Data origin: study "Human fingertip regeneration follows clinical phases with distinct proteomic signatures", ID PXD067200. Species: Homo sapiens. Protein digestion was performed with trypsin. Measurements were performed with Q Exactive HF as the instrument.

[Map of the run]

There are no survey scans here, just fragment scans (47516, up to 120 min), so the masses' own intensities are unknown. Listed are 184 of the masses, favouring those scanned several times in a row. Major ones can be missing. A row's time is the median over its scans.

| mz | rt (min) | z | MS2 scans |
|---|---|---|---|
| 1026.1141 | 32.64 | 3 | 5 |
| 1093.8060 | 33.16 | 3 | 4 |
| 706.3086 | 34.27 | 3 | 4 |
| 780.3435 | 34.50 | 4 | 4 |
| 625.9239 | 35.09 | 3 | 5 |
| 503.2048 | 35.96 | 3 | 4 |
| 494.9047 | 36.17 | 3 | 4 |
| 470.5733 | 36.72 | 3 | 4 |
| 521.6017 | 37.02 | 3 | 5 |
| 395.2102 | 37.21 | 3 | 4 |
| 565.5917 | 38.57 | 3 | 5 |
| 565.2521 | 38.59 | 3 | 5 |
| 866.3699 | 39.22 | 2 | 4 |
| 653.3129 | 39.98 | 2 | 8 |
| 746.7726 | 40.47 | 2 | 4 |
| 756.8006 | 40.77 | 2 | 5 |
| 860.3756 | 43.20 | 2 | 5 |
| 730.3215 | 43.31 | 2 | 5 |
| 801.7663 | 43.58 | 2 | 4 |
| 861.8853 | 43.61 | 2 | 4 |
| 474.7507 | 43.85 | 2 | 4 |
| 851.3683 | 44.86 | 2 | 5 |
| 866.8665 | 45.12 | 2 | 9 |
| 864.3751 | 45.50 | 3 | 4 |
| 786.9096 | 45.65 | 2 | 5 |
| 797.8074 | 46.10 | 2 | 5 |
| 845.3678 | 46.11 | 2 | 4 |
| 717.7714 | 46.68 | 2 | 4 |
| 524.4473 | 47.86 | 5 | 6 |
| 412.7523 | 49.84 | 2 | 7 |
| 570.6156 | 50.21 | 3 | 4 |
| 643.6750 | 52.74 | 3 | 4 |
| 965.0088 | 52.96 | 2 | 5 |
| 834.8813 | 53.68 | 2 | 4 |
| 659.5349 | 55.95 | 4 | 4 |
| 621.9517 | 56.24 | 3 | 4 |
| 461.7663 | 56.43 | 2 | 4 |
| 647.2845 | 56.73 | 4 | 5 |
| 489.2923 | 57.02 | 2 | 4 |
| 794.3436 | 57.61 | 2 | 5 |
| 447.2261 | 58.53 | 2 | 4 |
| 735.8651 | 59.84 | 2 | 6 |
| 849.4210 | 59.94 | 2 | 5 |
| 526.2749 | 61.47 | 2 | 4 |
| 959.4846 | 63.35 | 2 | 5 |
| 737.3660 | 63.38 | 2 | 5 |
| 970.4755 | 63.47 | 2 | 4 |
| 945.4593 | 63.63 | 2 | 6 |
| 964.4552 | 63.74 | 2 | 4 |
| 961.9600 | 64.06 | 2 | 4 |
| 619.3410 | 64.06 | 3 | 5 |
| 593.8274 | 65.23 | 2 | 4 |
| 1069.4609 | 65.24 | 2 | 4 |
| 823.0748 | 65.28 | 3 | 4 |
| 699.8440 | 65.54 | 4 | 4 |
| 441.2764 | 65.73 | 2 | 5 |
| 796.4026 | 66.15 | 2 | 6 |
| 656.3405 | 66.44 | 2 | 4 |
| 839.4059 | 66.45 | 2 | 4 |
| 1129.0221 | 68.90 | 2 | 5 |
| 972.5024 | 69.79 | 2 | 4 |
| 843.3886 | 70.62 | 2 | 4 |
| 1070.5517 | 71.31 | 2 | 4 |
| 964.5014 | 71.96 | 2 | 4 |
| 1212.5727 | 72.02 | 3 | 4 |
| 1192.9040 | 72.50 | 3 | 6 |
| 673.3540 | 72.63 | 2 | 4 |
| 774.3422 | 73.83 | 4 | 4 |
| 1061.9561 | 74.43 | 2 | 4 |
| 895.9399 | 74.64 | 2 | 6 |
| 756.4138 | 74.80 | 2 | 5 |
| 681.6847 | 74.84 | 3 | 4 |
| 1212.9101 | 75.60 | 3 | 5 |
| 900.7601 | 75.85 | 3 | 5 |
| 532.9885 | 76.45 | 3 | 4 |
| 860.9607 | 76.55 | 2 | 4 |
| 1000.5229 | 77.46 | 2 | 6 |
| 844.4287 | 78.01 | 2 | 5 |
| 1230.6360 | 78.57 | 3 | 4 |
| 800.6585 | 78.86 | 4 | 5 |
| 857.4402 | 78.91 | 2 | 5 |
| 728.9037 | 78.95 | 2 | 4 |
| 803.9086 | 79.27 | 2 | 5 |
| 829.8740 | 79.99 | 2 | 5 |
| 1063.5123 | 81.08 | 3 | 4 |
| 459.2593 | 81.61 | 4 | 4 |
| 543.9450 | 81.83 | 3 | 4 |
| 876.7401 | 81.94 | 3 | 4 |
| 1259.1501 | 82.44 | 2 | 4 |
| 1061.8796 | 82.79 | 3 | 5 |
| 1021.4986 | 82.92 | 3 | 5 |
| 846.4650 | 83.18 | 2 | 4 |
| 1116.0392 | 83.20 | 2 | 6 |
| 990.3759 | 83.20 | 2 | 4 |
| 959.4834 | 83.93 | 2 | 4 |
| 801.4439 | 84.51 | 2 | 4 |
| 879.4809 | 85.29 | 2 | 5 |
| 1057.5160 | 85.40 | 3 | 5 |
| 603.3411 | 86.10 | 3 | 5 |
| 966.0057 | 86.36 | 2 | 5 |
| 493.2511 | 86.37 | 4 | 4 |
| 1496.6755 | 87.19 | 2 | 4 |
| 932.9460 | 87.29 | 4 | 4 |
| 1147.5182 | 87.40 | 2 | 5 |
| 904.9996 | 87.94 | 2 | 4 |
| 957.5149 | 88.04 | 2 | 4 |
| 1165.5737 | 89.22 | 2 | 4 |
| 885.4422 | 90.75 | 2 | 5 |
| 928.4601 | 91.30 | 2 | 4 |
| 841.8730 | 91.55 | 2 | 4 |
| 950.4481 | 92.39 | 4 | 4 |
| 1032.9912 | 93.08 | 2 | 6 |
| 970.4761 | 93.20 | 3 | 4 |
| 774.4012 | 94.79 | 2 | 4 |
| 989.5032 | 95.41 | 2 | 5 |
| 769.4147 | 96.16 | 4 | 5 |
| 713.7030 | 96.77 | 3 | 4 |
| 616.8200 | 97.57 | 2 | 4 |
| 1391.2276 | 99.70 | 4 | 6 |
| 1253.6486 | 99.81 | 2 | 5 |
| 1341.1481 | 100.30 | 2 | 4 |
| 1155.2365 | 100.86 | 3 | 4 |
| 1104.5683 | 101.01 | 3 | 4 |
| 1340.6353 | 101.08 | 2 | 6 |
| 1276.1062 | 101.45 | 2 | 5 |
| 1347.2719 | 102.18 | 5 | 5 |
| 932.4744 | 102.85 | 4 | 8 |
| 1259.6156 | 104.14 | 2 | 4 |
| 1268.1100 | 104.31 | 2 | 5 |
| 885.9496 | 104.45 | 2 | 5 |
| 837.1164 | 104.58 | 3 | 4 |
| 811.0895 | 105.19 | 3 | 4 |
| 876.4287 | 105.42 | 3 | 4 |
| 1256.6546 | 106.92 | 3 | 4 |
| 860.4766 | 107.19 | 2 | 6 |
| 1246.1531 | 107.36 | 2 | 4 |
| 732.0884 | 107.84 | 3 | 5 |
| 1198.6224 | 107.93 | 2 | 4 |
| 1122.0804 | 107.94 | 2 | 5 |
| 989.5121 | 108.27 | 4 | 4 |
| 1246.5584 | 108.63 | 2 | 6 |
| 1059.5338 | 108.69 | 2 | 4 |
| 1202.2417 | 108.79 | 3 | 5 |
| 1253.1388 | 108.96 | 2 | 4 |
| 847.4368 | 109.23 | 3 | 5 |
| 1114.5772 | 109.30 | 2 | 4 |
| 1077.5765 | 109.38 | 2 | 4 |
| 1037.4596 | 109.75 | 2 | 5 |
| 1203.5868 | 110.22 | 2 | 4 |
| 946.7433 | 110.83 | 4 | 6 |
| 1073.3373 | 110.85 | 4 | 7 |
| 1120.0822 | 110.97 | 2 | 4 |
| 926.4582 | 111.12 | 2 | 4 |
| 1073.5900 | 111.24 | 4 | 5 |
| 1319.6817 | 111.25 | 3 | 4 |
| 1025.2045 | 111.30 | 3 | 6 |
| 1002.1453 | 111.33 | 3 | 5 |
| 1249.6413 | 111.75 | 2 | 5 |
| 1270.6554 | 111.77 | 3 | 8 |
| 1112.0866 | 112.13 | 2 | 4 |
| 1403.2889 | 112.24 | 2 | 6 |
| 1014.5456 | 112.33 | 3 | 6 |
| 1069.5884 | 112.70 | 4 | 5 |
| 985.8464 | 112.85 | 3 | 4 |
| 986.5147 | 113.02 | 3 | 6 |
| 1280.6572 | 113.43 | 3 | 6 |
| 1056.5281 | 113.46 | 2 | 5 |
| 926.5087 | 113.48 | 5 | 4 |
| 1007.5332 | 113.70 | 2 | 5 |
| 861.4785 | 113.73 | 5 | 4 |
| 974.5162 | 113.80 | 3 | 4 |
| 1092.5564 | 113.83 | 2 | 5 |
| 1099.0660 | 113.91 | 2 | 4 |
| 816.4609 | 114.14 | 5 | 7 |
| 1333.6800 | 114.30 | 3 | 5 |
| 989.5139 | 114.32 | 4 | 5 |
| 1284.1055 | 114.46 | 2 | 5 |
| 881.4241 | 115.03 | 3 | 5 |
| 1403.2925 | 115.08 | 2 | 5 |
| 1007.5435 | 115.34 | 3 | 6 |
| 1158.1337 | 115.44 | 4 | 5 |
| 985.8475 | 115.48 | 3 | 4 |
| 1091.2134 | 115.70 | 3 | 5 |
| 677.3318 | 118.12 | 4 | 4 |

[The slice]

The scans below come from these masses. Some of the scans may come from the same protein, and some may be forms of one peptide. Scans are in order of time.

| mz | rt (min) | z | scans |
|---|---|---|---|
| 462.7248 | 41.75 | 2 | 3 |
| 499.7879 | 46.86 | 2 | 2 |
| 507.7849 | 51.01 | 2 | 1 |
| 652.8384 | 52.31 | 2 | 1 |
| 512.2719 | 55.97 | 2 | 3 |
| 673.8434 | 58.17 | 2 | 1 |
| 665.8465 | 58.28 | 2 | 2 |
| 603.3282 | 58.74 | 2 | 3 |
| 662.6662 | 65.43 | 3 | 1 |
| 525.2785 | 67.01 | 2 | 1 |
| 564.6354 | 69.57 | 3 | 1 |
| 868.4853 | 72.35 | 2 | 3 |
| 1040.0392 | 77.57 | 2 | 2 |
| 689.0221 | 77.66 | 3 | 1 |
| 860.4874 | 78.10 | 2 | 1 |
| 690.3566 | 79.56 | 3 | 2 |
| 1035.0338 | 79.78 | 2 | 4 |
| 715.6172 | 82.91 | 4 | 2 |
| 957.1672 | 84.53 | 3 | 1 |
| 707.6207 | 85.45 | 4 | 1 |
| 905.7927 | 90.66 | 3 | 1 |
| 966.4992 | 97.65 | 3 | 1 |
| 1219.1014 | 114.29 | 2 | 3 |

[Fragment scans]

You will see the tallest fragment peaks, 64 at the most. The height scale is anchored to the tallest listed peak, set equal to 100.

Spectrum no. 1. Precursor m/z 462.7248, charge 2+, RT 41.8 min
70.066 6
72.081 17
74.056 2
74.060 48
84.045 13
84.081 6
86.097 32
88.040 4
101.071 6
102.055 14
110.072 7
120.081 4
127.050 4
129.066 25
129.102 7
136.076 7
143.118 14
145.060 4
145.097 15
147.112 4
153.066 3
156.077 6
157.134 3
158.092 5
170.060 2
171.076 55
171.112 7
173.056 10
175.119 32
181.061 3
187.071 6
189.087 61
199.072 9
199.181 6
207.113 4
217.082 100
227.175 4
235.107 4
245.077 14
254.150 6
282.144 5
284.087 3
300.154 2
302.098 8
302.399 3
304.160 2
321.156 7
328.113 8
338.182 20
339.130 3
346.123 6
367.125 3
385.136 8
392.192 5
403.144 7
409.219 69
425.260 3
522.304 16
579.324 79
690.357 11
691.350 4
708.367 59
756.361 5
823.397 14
Rank 1: TDEGIAYR
Match confidence: 0.99
From: Peroxiredoxin-2 (PRDX2, P32119)
Peak identities: 74.060 is a1, 84.045 is E-18 immonium, 86.097 is L/I immonium, 88.040 is D immonium, 102.055 is E immonium, 136.076 is Y immonium, 143.118 is int GI-28, 158.092 is y1-17, 171.112 is int GI, 175.119 is y1, 187.071 is int EG, 189.087 is a2, 199.072 is b2-18, 207.113 is int AY-28, 217.082 is b2, 235.107 is int AY, 245.077 is int DE, 282.144 is int EGI-18, 284.087 is int DEG-18, 300.154 is int EGI, 302.098 is int DEG, 321.156 is y2-17, 328.113 is b3-18, 338.182 is y2, 346.123 is b3, 385.136 is b4-18, 392.192 is y3-17, 403.144 is b4, 409.219 is y3, 522.304 is y4, 579.324 is y5, 690.357 is y6-18, 708.367 is y6, 823.397 is y7

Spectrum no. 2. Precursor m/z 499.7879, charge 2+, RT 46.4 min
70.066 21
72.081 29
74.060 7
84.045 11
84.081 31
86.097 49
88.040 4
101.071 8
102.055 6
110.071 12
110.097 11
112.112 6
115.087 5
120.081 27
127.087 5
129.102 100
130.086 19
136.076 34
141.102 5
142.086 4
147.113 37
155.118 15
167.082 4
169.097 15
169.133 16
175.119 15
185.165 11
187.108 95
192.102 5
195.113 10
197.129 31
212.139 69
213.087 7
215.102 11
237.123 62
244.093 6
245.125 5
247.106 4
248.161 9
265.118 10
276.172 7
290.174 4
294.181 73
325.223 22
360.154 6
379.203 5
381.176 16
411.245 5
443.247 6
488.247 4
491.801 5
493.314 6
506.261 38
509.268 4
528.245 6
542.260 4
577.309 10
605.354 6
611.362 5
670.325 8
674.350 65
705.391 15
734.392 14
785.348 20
Rank 1: [Delta:H(2)C(2)]-IGKPAPDFK
Match confidence: 0.80
From: Peroxiredoxin-2 (PRDX2, P32119), if the peptide is right
Peak identities: 70.066 is P immonium, 84.081 is K-17 immonium, 86.097 is L/I immonium, 88.040 is D immonium, 112.112 is a1, 120.081 is F immonium, 129.102 is y1-18, 130.086 is y1-17, 147.113 is y1, 169.133 is a2, 197.129 is b2, 276.172 is y2-18, 294.181 is y2, 325.223 is b3, 360.154 is int PDF, 381.176 is int PAPD, 488.247 is y4-18, 493.314 is b5, 506.261 is y4, 528.245 is int PAPDF, 674.350 is y6, 705.391 is b7

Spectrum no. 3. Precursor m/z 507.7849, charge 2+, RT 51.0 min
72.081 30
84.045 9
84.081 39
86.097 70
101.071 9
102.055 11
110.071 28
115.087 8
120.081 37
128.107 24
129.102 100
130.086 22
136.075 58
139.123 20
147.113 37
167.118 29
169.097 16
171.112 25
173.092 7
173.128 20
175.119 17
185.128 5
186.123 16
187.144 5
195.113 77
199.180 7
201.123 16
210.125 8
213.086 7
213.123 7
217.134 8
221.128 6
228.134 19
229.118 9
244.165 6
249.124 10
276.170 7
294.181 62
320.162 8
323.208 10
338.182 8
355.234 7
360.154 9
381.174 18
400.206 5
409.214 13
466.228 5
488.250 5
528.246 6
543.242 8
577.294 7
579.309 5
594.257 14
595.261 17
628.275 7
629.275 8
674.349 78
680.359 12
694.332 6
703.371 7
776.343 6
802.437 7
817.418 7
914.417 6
Rank 1: [Acetyl]-IGKPAPDFK
Match confidence: 0.70
Could also be: IGK[Acetyl]PAPDFK [0.15]
The site of the modification is ambiguous.
From: Peroxiredoxin-2 (PRDX2, P32119)
Peak identities, assuming the first: 84.081 is K-17 immonium, 86.097 is L/I immonium, 120.081 is F immonium, 128.107 is a1, 129.102 is y1-18, 130.086 is y1-17, 147.113 is y1, 185.128 is a2, 195.113 is b2-18, 213.123 is b2, 276.170 is y2-18, 294.181 is y2, 323.208 is b3-18, 360.154 is int PDF, 381.174 is int PAPD, 488.250 is y4-18, 528.246 is int PAPDF, 577.294 is y5, 674.349 is y6, 703.371 is b7-18, 802.437 is y7

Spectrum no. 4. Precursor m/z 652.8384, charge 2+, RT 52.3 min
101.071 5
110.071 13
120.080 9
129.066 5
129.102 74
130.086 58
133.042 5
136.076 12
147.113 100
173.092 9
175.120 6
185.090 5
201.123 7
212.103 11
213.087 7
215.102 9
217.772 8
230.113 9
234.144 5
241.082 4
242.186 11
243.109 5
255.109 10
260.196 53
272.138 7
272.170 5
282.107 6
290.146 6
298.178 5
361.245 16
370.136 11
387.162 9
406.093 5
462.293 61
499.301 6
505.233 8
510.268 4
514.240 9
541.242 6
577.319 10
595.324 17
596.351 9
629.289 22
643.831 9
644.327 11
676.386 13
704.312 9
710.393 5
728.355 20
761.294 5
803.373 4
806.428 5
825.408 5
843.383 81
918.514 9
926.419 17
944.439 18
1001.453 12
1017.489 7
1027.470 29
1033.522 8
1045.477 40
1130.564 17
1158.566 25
Rank 1: DRDLEVDTTLK
Match confidence: 0.99
From: Collagen alpha-1(I) chain (COL1A1, P02452)
Peak identities: 129.102 is y1-18, 130.086 is y1-17, 147.113 is y1, 215.102 is int VD, 242.186 is y2-18, 255.109 is b2-17, 260.196 is y2, 272.138 is b2, 361.245 is y3, 370.136 is b3-17, 387.162 is b3, 462.293 is y4, 514.240 is b9-18(2+), 577.319 is y5, 595.324 is y10(2+), 629.289 is b5, 643.831 is precursor-18(2+), 644.327 is precursor-17(2+), 676.386 is y6, 728.355 is b6, 843.383 is b7, 918.514 is y8, 926.419 is b8-18, 944.439 is b8, 1017.489 is a9, 1027.470 is b9-18, 1045.477 is b9, 1130.564 is a10, 1158.566 is b10

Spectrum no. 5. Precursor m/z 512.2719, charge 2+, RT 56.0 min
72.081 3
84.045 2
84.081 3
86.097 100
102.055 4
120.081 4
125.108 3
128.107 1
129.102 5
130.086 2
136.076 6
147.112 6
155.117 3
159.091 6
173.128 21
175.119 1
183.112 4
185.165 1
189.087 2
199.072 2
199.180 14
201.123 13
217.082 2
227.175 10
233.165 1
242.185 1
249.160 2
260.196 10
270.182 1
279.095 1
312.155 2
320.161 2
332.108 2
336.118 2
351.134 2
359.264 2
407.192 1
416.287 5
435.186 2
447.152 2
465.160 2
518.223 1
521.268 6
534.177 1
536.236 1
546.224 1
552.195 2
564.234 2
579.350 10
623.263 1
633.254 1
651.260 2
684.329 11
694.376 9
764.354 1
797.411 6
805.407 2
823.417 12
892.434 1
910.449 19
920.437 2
Rank 1: LSEDYGVLK
Match confidence: 0.99
From: Peroxiredoxin-2 (PRDX2, P32119)
Peak identities: 72.081 is V immonium, 84.045 is E-18 immonium, 84.081 is K-17 immonium, 86.097 is L/I immonium, 102.055 is E immonium, 129.102 is y1-18, 130.086 is y1-17, 136.076 is Y immonium, 147.112 is y1, 173.128 is a2, 183.112 is b2-18, 189.087 is int SE-28, 199.072 is int SE-18, 201.123 is b2, 217.082 is int SE, 242.185 is y2-18, 260.196 is y2, 270.182 is int GVL, 279.095 is int DY, 312.155 is b3-18, 320.161 is int YGV, 332.108 is int SED, 336.118 is int DYG, 359.264 is y3, 416.287 is y4, 435.186 is int DYGV, 465.160 is int EDYG, 579.350 is y5, 694.376 is y6, 805.407 is y7-18, 823.417 is y7, 892.434 is y8-18, 910.449 is y8

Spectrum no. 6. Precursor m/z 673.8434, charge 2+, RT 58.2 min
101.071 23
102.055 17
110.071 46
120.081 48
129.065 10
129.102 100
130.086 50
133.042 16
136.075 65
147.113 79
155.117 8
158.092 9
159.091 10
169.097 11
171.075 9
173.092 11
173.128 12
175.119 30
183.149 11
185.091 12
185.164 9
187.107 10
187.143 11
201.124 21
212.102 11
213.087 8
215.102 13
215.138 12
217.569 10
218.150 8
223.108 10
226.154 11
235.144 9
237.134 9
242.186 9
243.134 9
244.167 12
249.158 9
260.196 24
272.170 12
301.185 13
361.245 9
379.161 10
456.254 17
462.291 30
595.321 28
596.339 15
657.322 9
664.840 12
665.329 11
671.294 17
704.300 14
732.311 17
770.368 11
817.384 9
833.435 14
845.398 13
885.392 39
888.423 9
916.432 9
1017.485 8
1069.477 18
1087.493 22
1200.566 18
Compared with scan 4, this peptide measures about 42.01 Da heavier. Recurring here: that scan's y1, y2, y3, y4 and y10(2+). Shifted by that mass: that scan's b5 to 671.294, b6 to 770.368, b7 to 885.392, b9 to 1087.493, b10 to 1200.566.
Rank 1: [Acetyl]-DRDLEVDTTLK
Match confidence: 0.55
From: Collagen alpha-1(I) chain (COL1A1, P02452), if the peptide is right
Peak identities: 102.055 is E immonium, 129.102 is y1-18, 130.086 is y1-17, 147.113 is y1, 242.186 is y2-18, 260.196 is y2, 361.245 is y3, 462.291 is y4, 595.321 is y10(2+), 664.840 is precursor-18(2+), 665.329 is precursor-17(2+), 671.294 is b5, 770.368 is b6, 885.392 is b7, 1069.477 is b9-18, 1087.493 is b9, 1200.566 is b10

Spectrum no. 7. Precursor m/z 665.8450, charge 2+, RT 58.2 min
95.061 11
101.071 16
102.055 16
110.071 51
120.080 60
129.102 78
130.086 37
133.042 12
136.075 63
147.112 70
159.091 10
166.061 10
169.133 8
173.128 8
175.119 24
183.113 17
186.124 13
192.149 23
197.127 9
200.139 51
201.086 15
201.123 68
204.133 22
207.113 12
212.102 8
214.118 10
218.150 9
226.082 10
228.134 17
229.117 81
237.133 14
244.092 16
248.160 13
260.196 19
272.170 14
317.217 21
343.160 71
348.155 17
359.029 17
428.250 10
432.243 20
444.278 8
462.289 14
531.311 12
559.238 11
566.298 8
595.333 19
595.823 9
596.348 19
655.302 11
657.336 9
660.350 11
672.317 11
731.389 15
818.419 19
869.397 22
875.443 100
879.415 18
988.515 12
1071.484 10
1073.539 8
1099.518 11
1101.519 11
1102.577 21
Rank 1: none found

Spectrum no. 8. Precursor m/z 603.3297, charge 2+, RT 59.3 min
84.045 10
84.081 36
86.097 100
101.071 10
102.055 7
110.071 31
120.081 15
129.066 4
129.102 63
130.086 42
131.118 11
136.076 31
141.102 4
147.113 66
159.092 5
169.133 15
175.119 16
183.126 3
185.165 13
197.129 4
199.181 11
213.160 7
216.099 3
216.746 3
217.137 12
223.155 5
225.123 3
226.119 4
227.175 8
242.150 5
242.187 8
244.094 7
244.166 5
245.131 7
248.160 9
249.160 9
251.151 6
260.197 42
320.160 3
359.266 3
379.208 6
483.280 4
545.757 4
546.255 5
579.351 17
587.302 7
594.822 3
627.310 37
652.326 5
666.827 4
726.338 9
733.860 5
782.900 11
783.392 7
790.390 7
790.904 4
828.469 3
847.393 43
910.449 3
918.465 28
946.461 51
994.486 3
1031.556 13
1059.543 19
Compared with scan 5, this peptide measures about 182.12 Da heavier. Shared peaks include scan 5's y1, y2, y3, y5 and y8.
Rank 1: [Delta:H(2)C(2)]-RLSEDYGVLK
Match confidence: 0.80
From: Peroxiredoxin-2 (PRDX2, P32119), if the peptide is right
Peak identities: 84.045 is E-18 immonium, 84.081 is K-17 immonium, 86.097 is L/I immonium, 102.055 is E immonium, 129.102 is y1-18, 130.086 is y1-17, 136.076 is Y immonium, 147.113 is y1, 183.126 is b1, 185.165 is int VL-28, 213.160 is int VL, 242.187 is y2-18, 260.197 is y2, 320.160 is int YGV, 359.266 is y3, 579.351 is y5, 594.822 is precursor-17(2+), 627.310 is b5, 847.393 is b7, 910.449 is y8, 918.465 is a8, 946.461 is b8, 1031.556 is a9, 1059.543 is b9

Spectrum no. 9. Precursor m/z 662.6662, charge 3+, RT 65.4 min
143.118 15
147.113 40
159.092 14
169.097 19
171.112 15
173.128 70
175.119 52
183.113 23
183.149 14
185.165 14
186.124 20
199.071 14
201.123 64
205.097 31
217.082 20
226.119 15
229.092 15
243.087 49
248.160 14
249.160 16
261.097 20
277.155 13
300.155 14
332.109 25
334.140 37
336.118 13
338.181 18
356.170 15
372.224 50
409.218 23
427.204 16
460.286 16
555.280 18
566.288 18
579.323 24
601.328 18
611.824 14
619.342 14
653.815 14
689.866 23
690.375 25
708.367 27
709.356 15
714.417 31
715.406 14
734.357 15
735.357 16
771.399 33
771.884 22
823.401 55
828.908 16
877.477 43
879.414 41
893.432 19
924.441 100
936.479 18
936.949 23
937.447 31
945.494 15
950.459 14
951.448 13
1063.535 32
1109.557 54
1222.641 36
Relative to scan 5, this peptide measures about 962.45 Da heavier. The peaks in common include that scan's b2. Moved by the same mass: scan 5's y1 to 1109.557 (y9 here), y2 to 1222.641 (y10 here).
Rank 1: LSEDYGVLK[Carbamidomethyl]TDEGIAYR
Match confidence: 0.90
From: Peroxiredoxin-2 (PRDX2, P32119)
Peak identities: 143.118 is int GI-28, 171.112 is int GI, 173.128 is a2, 175.119 is y1, 183.113 is b2-18, 199.071 is int SE-18, 201.123 is b2, 217.082 is int SE, 300.155 is int EGI, 332.109 is int SED, 336.118 is int DYG, 338.181 is y2, 409.218 is y3, 555.280 is y9(2+), 579.323 is y5, 611.824 is y10(2+), 689.866 is y12(2+), 708.367 is y6, 771.399 is y13(2+), 823.401 is y7, 828.908 is y14(2+), 893.432 is y15(2+), 924.441 is y8, 936.949 is y16(2+), 937.447 is y16(2+) isotope, 1109.557 is y9, 1222.641 is y10

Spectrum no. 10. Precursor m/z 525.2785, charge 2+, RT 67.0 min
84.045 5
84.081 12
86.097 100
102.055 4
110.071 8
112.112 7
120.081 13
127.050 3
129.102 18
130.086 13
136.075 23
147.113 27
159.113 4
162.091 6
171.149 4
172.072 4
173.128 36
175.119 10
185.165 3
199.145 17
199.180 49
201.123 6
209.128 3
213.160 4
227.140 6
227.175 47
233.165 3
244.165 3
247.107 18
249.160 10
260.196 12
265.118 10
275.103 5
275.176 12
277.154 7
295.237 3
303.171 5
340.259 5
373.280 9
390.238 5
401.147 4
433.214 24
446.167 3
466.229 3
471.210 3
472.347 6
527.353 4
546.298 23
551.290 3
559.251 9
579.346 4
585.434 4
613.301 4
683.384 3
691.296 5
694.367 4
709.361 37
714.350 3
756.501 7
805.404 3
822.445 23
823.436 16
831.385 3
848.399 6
Against scan 5, this peptide measures about 26.01 Da heavier. Shared peaks include that scan's y1, y2, y5 and y6. Moved by the same mass: scan 5's b2 to 227.140.
Rank 1: [Delta:H(2)C(2)]-LSEDYGVLK
Match confidence: 0.75
From: Peroxiredoxin-2 (PRDX2, P32119), if the peptide is right
Peak identities: 84.045 is E-18 immonium, 84.081 is K-17 immonium, 86.097 is L/I immonium, 102.055 is E immonium, 112.112 is a1, 129.102 is y1-18, 130.086 is y1-17, 136.075 is Y immonium, 147.113 is y1, 199.145 is a2, 209.128 is b2-18, 227.140 is b2, 260.196 is y2, 471.210 is b4, 579.346 is y5, 691.296 is b6, 694.367 is y6, 805.404 is y7-18

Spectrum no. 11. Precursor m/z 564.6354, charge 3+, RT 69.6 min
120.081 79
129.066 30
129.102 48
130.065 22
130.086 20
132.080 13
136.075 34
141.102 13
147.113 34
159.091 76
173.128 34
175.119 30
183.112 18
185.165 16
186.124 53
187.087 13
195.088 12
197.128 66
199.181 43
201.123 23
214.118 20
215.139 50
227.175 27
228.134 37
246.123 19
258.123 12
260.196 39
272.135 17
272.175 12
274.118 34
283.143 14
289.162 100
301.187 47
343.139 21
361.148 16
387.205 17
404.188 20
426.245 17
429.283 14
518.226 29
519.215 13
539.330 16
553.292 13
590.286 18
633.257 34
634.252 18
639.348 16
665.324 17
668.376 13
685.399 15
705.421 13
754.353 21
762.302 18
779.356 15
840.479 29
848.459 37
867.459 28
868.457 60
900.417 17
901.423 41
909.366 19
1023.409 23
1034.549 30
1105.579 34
Rank 1: ISSWLAWYQQKPGK
Match confidence: 0.99
From: Immunoglobulin kappa variable 1-5 (IGKV1-5, P01602) (or a close relative)
Peak identities: 129.102 is y1-18, 130.086 is y1-17, 136.075 is Y immonium, 147.113 is y1, 159.091 is W immonium, 173.128 is a2, 183.112 is b2-18, 186.124 is y2-18, 201.123 is b2, 301.187 is y3, 343.139 is int SSW-18, 361.148 is int SSW, 387.205 is int SWL, 429.283 is y4, 553.292 is y9(2+), 668.376 is y6-17, 685.399 is y6, 848.459 is y7, 1034.549 is y8, 1105.579 is y9

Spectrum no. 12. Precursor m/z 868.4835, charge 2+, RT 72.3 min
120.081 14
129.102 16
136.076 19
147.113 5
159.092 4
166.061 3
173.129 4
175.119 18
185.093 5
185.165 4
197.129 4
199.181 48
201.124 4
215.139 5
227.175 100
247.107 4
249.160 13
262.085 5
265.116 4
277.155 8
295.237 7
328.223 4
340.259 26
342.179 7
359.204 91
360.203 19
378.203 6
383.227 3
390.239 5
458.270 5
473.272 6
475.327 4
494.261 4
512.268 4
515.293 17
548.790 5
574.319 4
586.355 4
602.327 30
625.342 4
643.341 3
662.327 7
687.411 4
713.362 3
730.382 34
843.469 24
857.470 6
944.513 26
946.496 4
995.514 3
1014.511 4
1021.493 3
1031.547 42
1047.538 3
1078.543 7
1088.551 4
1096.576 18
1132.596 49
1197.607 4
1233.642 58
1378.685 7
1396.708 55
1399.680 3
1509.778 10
Rank 1: none found

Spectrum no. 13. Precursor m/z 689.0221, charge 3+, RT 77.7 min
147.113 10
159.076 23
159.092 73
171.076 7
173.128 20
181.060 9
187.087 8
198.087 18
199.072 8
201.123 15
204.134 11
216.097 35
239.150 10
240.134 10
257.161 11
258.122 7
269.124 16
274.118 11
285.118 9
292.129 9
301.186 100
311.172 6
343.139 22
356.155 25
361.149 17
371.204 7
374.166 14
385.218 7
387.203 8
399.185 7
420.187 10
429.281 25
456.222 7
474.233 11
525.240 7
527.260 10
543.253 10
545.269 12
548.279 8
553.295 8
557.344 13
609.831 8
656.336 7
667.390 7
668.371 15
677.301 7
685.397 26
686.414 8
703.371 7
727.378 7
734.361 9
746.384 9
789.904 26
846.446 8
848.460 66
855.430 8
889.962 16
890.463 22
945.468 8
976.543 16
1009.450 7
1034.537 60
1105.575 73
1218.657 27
Against scan 11, this peptide measures about 373.16 Da heavier. The peaks in common include that scan's y1, y3, y4, y6, y7, y8, y9 and y9(2+).
Rank 1: ASQSISSWLAWYQQKPGK
Match confidence: 0.99
From: Immunoglobulin kappa variable 1-5 (IGKV1-5, P01602)
Peak identities: 147.113 is y1, 159.076 is b2, 159.092 is W immonium, 173.128 is int SI-28, 198.087 is int SQ-18, 201.123 is int SI, 204.134 is y2, 216.097 is int SQ, 257.161 is int QK, 258.122 is int AW, 269.124 is b3-18, 274.118 is int SW, 292.129 is int YQ, 301.186 is y3, 343.139 is int SSW-18, 356.155 is b4-18, 361.149 is int SSW, 371.204 is int WLA, 374.166 is b4, 385.218 is int QQK, 387.203 is int SWL, 420.187 is int YQQ, 429.281 is y4, 474.233 is int ISSW, 548.279 is int YQQK, 553.295 is y9(2+), 557.344 is y5, 609.831 is y10(2+), 668.371 is y6-17, 685.397 is y6, 746.384 is y12(2+), 789.904 is y13(2+), 846.446 is y14(2+), 848.460 is y7, 889.962 is y15(2+), 890.463 is y15(2+) isotope, 1034.537 is y8, 1105.575 is y9, 1218.657 is y10

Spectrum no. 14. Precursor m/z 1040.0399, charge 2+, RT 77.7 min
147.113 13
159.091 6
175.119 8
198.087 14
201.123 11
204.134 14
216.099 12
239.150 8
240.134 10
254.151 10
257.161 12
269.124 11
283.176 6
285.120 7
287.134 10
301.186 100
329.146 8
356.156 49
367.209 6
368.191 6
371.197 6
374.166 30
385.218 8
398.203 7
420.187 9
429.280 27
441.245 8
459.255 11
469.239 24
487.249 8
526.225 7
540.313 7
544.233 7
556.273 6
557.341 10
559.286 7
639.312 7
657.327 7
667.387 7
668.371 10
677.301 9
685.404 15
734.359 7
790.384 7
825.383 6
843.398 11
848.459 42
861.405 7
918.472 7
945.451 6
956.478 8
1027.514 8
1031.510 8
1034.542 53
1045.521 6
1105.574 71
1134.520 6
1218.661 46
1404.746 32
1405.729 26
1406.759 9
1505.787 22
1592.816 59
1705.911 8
Rank 1: unknown

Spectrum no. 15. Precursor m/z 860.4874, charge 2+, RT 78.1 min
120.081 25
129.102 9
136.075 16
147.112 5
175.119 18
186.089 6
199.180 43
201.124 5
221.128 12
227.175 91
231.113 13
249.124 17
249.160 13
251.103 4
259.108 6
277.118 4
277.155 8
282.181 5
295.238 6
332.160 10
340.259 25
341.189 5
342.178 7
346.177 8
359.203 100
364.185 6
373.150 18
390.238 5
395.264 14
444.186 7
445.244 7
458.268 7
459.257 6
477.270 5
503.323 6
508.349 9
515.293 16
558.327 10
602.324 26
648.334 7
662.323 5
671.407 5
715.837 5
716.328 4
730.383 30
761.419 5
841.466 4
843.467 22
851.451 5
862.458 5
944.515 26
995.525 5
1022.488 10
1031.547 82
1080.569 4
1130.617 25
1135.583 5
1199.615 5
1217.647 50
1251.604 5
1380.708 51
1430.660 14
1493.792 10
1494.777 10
Rank 1: LLIYKASSLESGVPSR
Match confidence: 0.99
From: Immunoglobulin kappa variable 1-5 (IGKV1-5, P01602)
Peak identities: 136.075 is Y immonium, 175.119 is y1, 199.180 is a2, 201.124 is int SL, 227.175 is b2, 249.160 is int IY-28, 277.155 is int IY, 340.259 is b3, 341.189 is y3-18, 342.178 is y3-17, 359.203 is y3, 390.238 is int LIY, 458.268 is y4, 503.323 is b4, 515.293 is y5, 602.324 is y6, 1217.647 is y12, 1380.708 is y13, 1493.792 is y14

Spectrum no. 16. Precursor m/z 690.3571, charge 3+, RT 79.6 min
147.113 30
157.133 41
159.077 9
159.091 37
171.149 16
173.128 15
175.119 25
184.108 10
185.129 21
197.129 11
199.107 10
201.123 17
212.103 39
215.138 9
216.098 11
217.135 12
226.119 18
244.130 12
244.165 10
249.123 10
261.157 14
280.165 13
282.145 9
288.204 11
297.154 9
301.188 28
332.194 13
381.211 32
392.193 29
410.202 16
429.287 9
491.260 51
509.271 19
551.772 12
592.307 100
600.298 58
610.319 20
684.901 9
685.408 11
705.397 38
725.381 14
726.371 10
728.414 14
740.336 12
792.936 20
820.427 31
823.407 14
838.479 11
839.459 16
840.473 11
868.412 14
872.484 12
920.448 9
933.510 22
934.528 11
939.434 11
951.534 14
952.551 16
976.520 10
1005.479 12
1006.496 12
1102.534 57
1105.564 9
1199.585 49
Rank 1: [Delta:H(2)C(2)]-ANPTVTLFPPSSEELQANK
Match confidence: 0.90
From: Immunoglobulin lambda-1 light chain (P0DOX8) (or a close relative)
Peak identities: 147.113 is y1, 173.128 is int TV-28, 184.108 is a2, 197.129 is int TL-18, 199.107 is int PT, 201.123 is int TV, 212.103 is b2, 215.138 is int TL, 244.130 is y2-17, 261.157 is y2, 282.145 is int PPS, 332.194 is y3, 392.193 is b4-18, 410.202 is b4, 491.260 is b5-18, 509.271 is b5, 551.772 is y10(2+), 592.307 is b6-18, 600.298 is y11(2+), 610.319 is b6, 705.397 is b7-18, 1005.479 is y9, 1102.534 is y10, 1199.585 is y11

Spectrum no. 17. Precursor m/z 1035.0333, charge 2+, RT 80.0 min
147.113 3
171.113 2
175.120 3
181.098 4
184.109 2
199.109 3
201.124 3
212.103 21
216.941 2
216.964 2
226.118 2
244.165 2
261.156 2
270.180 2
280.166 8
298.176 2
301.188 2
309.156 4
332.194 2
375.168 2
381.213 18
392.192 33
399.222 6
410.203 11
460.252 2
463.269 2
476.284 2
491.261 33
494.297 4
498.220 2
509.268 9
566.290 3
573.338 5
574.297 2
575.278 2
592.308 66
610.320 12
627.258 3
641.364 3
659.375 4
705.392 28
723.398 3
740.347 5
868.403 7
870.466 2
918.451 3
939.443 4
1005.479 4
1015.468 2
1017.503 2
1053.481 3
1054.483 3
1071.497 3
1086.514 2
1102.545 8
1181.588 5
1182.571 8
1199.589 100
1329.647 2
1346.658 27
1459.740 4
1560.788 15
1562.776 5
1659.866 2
The same neutral mass as scan 16, in a different charge state and at about the same time. Shared peaks include scan 16's b5, b6, y1, y2, y3, y9, y10 and y11.
Rank 1: [Delta:H(2)C(2)]-ANPTVTLFPPSSEELQANK
Match confidence: 0.90
From: Immunoglobulin lambda-1 light chain (P0DOX8) (or a close relative)
Peak identities: 147.113 is y1, 171.113 is int PT-28, 181.098 is int PT-18, 184.109 is a2, 199.109 is int PT, 201.124 is int TV, 212.103 is b2, 261.156 is y2, 280.166 is int PTV-18, 298.176 is int PTV, 309.156 is b3, 332.194 is y3, 392.192 is b4-18, 399.222 is int PTVT, 410.203 is b4, 460.252 is y4, 491.261 is b5-18, 498.220 is int PPSSE, 509.268 is b5, 573.338 is y5, 592.308 is b6-18, 610.320 is b6, 627.258 is int PPSSEE, 659.375 is int PTVTLF, 705.392 is b7-18, 723.398 is b7, 870.466 is b8, 918.451 is y8, 1005.479 is y9, 1102.545 is y10, 1181.588 is y11-18, 1182.571 is y11-17, 1199.589 is y11, 1329.647 is y12-17, 1346.658 is y12, 1459.740 is y13, 1560.788 is y14, 1659.866 is y15

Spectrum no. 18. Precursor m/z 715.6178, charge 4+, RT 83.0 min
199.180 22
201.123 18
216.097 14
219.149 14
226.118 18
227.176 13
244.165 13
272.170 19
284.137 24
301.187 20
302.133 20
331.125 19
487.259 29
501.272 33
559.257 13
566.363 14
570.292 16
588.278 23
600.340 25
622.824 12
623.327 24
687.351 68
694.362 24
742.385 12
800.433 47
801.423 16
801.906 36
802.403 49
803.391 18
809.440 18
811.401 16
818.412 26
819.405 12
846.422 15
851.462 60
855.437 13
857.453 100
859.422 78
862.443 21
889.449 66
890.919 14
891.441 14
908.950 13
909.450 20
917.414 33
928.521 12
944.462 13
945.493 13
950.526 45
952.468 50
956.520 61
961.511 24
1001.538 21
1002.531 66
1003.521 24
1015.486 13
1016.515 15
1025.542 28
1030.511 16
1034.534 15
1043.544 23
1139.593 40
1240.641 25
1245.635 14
Rank 1: KLGC[Carbamidomethyl]EVLGVSVDSQFTHLAW[Dioxidation]INTPR
Match confidence: 0.90
From: Peroxiredoxin-2 (PRDX2, P32119)
Peak identities: 216.097 is int SQ, 272.170 is y2, 302.133 is int SVD, 331.125 is int DSQ, 487.259 is y4, 570.292 is y9(2+), 588.278 is b5, 600.340 is y5, 687.351 is b6, 694.362 is y11(2+), 800.433 is b7, 801.906 is y13(2+), 802.403 is y13(2+) isotope, 818.412 is y6, 857.453 is b8, 859.422 is y14(2+), 889.449 is y7, 908.950 is y15(2+), 909.450 is y15(2+) isotope, 928.521 is a9, 952.468 is y16(2+), 956.520 is b9, 1002.531 is y8, 1025.542 is b10-18, 1030.511 is y18(2+), 1043.544 is b10, 1139.593 is y9, 1240.641 is y10

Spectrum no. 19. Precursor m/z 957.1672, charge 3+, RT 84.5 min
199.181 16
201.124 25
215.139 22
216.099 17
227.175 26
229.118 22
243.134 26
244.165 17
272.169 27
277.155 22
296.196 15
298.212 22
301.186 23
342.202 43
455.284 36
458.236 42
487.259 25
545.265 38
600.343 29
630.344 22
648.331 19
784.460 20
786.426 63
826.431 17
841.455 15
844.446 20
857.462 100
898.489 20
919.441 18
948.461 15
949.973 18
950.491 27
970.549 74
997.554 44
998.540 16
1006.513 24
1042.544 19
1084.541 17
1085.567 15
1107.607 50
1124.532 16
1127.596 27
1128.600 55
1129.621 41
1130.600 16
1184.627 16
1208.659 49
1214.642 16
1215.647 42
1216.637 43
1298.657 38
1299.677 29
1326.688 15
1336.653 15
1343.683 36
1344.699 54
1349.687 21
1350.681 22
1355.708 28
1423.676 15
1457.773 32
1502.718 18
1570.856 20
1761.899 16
Rank 1: [Acetyl]-KLGC[Carbamidomethyl]EVLGVSVDSQFTHLAWINTPR
Match confidence: 0.35
From: Peroxiredoxin-2 (PRDX2, P32119), if the peptide is right
Peak identities: 272.169 is y2, 342.202 is int EVL, 487.259 is y4, 600.343 is y5, 786.426 is y6, 857.462 is y7, 970.549 is y8, 998.540 is b9, 1042.544 is b19(2+), 1085.567 is b10, 1107.607 is y9, 1184.627 is b11, 1208.659 is y10, 1299.677 is b12, 1355.708 is y11

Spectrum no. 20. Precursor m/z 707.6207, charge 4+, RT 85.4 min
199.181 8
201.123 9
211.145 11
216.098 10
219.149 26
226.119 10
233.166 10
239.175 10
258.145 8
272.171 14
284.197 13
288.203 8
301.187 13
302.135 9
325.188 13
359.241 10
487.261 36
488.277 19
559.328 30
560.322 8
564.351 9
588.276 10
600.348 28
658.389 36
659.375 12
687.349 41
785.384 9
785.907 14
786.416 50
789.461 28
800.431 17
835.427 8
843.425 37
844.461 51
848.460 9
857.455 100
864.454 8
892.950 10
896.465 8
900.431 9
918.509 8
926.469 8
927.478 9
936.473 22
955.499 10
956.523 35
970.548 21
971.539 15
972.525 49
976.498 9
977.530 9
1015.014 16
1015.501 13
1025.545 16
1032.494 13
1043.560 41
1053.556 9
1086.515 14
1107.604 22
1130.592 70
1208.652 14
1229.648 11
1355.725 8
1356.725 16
Compared with scan 18, the neutral mass is about 31.99 Da lighter. Recurring here: scan 18's b6, b7, b8, b9, b10, y2, y4 and y5. Shifted by that mass, divided by the ion's charge: scan 18's y6 to 786.416, y8 to 970.548, y9 to 1107.604, y10 to 1208.652, y13(2+) to 785.907.
Rank 1: KLGC[Carbamidomethyl]EVLGVSVDSQFTHLAWINTPR
Match confidence: 0.99
From: Peroxiredoxin-2 (PRDX2, P32119)
Peak identities: 216.098 is int SQ, 272.171 is y2, 302.135 is int SVD, 487.261 is y4, 588.276 is b5, 600.348 is y5, 687.349 is b6, 785.907 is y13(2+), 786.416 is y6, 800.431 is b7, 843.425 is y14(2+), 857.455 is b8, 892.950 is y15(2+), 927.478 is y16-18(2+), 936.473 is y16(2+), 956.523 is b9, 970.548 is y8, 1025.545 is b10-18, 1043.560 is b10, 1107.604 is y9, 1208.652 is y10, 1355.725 is y11

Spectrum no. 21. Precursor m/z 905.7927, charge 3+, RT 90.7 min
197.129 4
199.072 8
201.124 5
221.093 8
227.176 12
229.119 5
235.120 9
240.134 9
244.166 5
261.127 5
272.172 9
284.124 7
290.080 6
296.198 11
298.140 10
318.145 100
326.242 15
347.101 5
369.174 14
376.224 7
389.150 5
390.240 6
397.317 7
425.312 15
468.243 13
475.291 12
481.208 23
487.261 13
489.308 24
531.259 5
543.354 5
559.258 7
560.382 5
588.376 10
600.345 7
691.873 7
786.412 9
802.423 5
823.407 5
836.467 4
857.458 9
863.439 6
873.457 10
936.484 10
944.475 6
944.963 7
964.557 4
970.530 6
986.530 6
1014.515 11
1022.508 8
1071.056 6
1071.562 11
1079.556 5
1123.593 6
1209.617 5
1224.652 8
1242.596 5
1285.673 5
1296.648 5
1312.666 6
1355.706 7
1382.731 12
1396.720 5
Compared with scan 20, this peptide measures about 112.10 Da lighter. The peaks in common include scan 20's y2, y4 and y5.
Rank 1: LGC[Carbamidomethyl]EVLGVSVDSQFTHLAW[Oxidation]INTPR
Match confidence: 0.65
Could also be: LGC[Carbamidomethyl]EVLGVSVDSQFTH[Oxidation]LAWINTPR [0.10]
The site of the modification is ambiguous.
From: Peroxiredoxin-2 (PRDX2, P32119), if the peptide is right
Peak identities, assuming the first: 272.172 is y2, 487.261 is y4, 531.259 is a5, 559.258 is b5, 600.345 is y5, 802.423 is y6, 873.457 is y7, 944.475 is y16(2+), 986.530 is y8, 1014.515 is b10, 1022.508 is y18(2+), 1123.593 is y9, 1224.652 is y10

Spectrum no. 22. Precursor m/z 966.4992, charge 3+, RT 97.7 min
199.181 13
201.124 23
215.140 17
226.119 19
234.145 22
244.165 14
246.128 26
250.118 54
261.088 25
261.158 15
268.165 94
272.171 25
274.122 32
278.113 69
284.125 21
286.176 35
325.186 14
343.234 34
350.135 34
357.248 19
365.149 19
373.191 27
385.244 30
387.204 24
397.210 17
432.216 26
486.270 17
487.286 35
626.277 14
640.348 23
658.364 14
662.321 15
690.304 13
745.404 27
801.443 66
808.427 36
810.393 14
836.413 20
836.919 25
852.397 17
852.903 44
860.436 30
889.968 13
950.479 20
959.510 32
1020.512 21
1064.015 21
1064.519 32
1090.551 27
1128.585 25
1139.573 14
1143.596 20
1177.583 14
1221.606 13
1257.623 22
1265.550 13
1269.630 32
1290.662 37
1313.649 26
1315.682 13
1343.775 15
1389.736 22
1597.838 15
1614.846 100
Rank 1: ATLVC[Carbamidomethyl]LISDFYPGAVTVAW[Dioxidation]KADGSPVK
Match confidence: 0.40
From: Immunoglobulin lambda-1 light chain (P0DOX8) (or a close relative), if the peptide is right
Peak identities: 226.119 is int PGA, 268.165 is b3-18, 286.176 is b3, 325.186 is int PGAV, 343.234 is y3, 350.135 is int SDF, 357.248 is a4, 373.191 is int LVC[Carbamidomethyl], 385.244 is b4, 387.204 is int C[Carbamidomethyl]LI, 487.286 is y5, 640.348 is b6-18, 658.364 is b6, 801.443 is y8, 1020.512 is y19(2+), 1064.015 is y20(2+), 1064.519 is y20(2+) isotope, 1090.551 is y10, 1139.573 is b21-18(2+), 1290.662 is y12, 1389.736 is y13, 1614.846 is y16

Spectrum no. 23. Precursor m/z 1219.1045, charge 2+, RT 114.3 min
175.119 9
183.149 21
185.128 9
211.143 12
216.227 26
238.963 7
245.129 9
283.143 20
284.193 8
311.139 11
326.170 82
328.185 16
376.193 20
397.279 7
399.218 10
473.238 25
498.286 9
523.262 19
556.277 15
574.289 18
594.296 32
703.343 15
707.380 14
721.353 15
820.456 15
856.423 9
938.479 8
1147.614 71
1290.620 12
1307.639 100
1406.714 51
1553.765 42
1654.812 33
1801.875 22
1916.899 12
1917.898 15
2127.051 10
Rank 1: FYPLDFTFVC[Carbamidomethyl]PTEIIAFSNR
Match confidence: 0.99
From: Peroxiredoxin-2 (PRDX2, P32119)
Peak identities: 175.119 is y1, 183.149 is int PL-28, 185.128 is int IA, 211.143 is int PL, 283.143 is a2, 311.139 is b2, 326.170 is int PLD, 376.193 is y3, 473.238 is int PLDF, 523.262 is y4, 574.289 is int PLDFT, 594.296 is y5, 707.380 is y6, 721.353 is int PLDFTF, 820.456 is y7, 1147.614 is y10, 1290.620 is y11-17, 1307.639 is y11, 1406.714 is y12, 1553.765 is y13, 1654.812 is y14, 1801.875 is y15, 1916.899 is y16, 1917.898 is y16 isotope, 2127.051 is y18

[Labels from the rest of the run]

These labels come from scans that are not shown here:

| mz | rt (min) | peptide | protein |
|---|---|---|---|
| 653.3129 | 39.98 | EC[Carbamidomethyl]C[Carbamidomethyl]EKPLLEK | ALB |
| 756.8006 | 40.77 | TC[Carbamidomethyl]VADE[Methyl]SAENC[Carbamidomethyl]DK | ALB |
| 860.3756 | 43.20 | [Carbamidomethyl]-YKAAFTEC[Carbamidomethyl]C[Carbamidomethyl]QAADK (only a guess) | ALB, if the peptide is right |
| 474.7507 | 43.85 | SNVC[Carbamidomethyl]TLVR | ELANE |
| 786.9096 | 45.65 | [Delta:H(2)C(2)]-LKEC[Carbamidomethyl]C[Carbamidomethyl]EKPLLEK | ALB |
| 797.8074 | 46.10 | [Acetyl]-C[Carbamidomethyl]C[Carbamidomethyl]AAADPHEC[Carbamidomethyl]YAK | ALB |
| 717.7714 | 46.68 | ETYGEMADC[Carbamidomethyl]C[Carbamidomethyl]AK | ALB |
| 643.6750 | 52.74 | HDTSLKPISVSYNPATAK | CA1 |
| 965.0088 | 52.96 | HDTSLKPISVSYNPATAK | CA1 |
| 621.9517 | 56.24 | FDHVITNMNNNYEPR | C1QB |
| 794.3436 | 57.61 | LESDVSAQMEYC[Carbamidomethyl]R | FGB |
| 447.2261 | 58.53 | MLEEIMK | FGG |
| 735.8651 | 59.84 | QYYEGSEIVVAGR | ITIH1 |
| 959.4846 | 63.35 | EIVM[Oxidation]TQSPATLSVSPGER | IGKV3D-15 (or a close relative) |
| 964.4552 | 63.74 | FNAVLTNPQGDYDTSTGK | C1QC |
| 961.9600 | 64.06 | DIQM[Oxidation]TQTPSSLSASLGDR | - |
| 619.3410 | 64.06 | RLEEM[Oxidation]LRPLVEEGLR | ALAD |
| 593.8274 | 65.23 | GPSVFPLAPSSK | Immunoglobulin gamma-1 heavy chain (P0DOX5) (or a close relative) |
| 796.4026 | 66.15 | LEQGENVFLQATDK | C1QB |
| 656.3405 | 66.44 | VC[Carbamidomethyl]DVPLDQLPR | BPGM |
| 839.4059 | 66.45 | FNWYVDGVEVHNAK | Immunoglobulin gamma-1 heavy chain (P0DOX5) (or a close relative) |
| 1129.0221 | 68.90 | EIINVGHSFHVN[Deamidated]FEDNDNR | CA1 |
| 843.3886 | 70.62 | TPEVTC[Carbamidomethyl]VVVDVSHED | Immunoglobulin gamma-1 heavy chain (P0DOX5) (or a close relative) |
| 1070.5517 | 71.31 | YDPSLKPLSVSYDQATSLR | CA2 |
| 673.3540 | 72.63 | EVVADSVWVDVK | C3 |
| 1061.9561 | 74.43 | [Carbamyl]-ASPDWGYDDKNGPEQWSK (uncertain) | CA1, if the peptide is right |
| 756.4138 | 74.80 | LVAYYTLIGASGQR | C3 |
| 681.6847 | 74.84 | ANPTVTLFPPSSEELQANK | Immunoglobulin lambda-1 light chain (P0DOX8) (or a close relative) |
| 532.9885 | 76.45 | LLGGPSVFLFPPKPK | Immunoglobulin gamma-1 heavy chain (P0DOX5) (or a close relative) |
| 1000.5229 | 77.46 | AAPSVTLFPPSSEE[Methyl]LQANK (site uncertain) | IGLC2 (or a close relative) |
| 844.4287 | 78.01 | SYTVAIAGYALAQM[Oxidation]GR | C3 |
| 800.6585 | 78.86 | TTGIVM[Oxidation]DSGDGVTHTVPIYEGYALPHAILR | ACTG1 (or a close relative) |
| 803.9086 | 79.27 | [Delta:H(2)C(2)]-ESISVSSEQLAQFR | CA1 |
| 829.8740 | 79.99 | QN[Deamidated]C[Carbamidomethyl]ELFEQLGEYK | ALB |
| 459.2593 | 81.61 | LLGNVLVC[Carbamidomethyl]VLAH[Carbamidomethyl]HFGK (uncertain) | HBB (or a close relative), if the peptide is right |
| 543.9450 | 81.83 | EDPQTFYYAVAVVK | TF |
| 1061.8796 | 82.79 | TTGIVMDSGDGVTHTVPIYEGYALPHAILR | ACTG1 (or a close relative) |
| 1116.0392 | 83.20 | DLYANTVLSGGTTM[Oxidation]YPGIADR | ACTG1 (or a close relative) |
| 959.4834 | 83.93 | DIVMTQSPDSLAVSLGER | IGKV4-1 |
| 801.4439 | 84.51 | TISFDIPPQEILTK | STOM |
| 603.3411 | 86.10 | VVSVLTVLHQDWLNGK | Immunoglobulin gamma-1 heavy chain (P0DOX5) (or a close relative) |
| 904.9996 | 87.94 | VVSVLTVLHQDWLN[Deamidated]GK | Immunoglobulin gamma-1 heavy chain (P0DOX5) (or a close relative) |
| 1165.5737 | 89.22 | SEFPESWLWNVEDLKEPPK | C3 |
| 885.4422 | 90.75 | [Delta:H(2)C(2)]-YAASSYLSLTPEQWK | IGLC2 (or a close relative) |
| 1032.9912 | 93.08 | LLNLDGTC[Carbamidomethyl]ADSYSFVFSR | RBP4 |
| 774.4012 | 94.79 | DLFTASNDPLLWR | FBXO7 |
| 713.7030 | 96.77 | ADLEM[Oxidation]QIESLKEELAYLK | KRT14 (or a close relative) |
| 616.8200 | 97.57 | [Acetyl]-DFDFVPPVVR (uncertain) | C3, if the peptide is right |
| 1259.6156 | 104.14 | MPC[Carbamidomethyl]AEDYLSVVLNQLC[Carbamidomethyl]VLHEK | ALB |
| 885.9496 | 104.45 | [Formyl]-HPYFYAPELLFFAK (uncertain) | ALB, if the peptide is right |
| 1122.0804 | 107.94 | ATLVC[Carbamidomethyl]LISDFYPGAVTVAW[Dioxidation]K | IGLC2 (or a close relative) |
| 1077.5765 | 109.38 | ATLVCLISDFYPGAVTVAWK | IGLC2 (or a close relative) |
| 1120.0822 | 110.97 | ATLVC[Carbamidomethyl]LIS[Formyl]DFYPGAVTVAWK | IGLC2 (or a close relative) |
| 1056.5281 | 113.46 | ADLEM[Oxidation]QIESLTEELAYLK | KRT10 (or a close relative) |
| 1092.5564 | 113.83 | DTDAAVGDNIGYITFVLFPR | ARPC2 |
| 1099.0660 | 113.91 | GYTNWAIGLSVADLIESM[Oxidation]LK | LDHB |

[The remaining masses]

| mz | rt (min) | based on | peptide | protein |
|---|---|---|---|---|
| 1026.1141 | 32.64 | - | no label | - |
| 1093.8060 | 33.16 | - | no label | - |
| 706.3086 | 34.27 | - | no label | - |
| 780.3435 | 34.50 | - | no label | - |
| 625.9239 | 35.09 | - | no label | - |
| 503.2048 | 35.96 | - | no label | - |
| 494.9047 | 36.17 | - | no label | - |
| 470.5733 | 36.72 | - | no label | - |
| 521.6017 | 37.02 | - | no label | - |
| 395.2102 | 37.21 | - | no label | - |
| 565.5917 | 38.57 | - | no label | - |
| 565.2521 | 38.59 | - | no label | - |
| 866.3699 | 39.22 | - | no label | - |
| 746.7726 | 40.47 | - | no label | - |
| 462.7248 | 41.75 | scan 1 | TDEGIAYR | PRDX2 |
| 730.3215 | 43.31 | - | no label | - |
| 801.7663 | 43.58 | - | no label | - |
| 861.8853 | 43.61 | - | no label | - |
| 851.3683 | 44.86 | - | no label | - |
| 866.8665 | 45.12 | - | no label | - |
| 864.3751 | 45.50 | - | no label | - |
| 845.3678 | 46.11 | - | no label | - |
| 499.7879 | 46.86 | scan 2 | [Delta:H(2)C(2)]-IGKPAPDFK (uncertain) | PRDX2, if the peptide is right |
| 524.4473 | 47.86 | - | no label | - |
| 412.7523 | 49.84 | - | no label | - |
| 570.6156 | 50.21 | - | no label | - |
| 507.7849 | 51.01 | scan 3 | [Acetyl]-IGKPAPDFK (site uncertain) | PRDX2 |
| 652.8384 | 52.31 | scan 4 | DRDLEVDTTLK | COL1A1 |
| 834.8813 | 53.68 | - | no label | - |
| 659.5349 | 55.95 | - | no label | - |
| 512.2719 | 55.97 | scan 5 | LSEDYGVLK | PRDX2 |
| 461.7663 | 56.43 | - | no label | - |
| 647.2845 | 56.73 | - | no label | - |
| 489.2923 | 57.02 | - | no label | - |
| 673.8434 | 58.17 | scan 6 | [Acetyl]-DRDLEVDTTLK (uncertain) | COL1A1, if the peptide is right |
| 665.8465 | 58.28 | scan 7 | no label | - |
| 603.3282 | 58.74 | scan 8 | [Delta:H(2)C(2)]-RLSEDYGVLK (uncertain) | PRDX2, if the peptide is right |
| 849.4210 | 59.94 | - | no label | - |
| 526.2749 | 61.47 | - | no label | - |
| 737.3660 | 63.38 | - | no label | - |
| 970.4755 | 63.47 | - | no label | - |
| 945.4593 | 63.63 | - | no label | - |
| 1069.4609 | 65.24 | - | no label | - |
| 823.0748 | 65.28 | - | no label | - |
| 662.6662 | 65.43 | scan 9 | LSEDYGVLK[Carbamidomethyl]TDEGIAYR | PRDX2 |
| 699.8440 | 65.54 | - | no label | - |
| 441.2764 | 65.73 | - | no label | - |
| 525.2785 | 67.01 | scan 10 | [Delta:H(2)C(2)]-LSEDYGVLK (uncertain) | PRDX2, if the peptide is right |
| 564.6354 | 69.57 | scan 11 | ISSWLAWYQQKPGK | IGKV1-5 (or a close relative) |
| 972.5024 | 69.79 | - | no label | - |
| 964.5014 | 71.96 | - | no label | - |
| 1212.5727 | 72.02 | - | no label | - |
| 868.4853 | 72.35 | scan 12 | no label | - |
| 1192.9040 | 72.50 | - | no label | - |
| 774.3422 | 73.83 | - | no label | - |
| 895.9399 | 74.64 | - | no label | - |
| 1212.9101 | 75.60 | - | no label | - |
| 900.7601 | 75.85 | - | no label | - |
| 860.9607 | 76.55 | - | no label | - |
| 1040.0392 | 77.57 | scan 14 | no label | - |
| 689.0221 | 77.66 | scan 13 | ASQSISSWLAWYQQKPGK | IGKV1-5 |
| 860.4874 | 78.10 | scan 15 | LLIYKASSLESGVPSR | IGKV1-5 |
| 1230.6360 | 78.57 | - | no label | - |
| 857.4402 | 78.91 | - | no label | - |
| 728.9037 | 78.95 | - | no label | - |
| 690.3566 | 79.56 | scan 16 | [Delta:H(2)C(2)]-ANPTVTLFPPSSEELQANK | Immunoglobulin lambda-1 light chain (P0DOX8) (or a close relative) |
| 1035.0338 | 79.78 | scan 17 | [Delta:H(2)C(2)]-ANPTVTLFPPSSEELQANK | Immunoglobulin lambda-1 light chain (P0DOX8) (or a close relative) |
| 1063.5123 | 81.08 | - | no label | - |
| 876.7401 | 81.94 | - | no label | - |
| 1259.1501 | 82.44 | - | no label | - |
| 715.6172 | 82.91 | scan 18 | KLGC[Carbamidomethyl]EVLGVSVDSQFTHLAW[Dioxidation]INTPR | PRDX2 |
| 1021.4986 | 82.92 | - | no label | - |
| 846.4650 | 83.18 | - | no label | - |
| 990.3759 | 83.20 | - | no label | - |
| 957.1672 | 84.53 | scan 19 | [Acetyl]-KLGC[Carbamidomethyl]EVLGVSVDSQFTHLAWINTPR (only a guess) | PRDX2, if the peptide is right |
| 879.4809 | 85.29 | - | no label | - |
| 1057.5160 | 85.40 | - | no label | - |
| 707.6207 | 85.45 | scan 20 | KLGC[Carbamidomethyl]EVLGVSVDSQFTHLAWINTPR | PRDX2 |
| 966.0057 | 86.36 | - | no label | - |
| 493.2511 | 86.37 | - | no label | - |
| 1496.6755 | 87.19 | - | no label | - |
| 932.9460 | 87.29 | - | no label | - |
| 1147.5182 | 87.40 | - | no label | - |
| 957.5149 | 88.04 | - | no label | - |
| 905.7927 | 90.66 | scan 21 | LGC[Carbamidomethyl]EVLGVSVDSQFTHLAW[Oxidation]INTPR (uncertain) | PRDX2, if the peptide is right |
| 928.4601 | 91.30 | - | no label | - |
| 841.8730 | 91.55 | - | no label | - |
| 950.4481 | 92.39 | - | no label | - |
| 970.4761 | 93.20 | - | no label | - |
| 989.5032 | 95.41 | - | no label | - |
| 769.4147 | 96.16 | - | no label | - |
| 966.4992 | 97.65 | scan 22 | ATLVC[Carbamidomethyl]LISDFYPGAVTVAW[Dioxidation]KADGSPVK (only a guess) | Immunoglobulin lambda-1 light chain (P0DOX8) (or a close relative), if the peptide is right |
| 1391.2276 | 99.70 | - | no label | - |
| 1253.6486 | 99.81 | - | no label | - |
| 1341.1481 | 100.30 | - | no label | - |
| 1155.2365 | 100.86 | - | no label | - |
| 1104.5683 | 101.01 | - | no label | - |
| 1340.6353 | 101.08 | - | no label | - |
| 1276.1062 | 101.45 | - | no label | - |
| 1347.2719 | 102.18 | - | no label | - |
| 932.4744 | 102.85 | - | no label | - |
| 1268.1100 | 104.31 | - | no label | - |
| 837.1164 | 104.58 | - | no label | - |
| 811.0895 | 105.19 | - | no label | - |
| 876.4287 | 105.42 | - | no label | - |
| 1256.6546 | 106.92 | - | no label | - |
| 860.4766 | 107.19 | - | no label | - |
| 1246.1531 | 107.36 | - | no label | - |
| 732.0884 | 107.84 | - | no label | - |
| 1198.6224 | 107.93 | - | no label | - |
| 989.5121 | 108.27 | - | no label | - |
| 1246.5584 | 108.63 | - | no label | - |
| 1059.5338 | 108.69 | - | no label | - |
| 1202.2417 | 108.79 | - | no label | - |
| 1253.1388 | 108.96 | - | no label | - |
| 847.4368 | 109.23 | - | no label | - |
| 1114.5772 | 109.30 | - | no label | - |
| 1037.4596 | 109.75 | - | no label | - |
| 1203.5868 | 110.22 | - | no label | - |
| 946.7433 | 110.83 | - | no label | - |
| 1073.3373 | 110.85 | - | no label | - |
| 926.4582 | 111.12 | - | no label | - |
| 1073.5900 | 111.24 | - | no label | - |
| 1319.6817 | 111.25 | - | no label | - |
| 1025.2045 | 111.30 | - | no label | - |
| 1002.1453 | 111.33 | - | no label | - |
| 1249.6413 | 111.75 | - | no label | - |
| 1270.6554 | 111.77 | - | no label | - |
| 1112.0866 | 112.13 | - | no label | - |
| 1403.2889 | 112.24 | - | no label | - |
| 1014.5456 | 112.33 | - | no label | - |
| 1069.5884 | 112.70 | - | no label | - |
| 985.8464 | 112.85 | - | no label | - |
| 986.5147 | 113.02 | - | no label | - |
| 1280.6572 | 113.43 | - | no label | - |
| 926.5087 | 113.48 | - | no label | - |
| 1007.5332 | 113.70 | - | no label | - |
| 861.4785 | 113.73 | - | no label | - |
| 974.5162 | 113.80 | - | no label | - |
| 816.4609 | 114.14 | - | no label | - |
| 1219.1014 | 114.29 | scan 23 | FYPLDFTFVC[Carbamidomethyl]PTEIIAFSNR | PRDX2 |
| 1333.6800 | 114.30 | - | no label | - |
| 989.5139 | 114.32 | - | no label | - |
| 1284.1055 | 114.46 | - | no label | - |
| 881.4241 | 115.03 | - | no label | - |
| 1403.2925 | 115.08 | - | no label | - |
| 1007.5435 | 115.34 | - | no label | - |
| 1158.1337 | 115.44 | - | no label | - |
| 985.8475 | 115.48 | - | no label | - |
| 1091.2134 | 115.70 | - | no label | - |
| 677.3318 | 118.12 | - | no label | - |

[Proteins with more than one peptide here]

- Scans 1, 3, 5, 9, 18, 20 and 23: 6 peptides of Peroxiredoxin-2 (PRDX2, P32119). These scans cover residues 8-16, 42-61, 67-91 and 111-127 of its 198 residues. Scans 2, 8, 10, 19 and 21 may belong here too.
- Scans 11, 13 and 15: 3 peptides of Immunoglobulin kappa variable 1-5 (IGKV1-5, P01602). These scans cover residues 47-64 and 68-83 of its 117 residues. 1 of the peptides could also come from a close relative.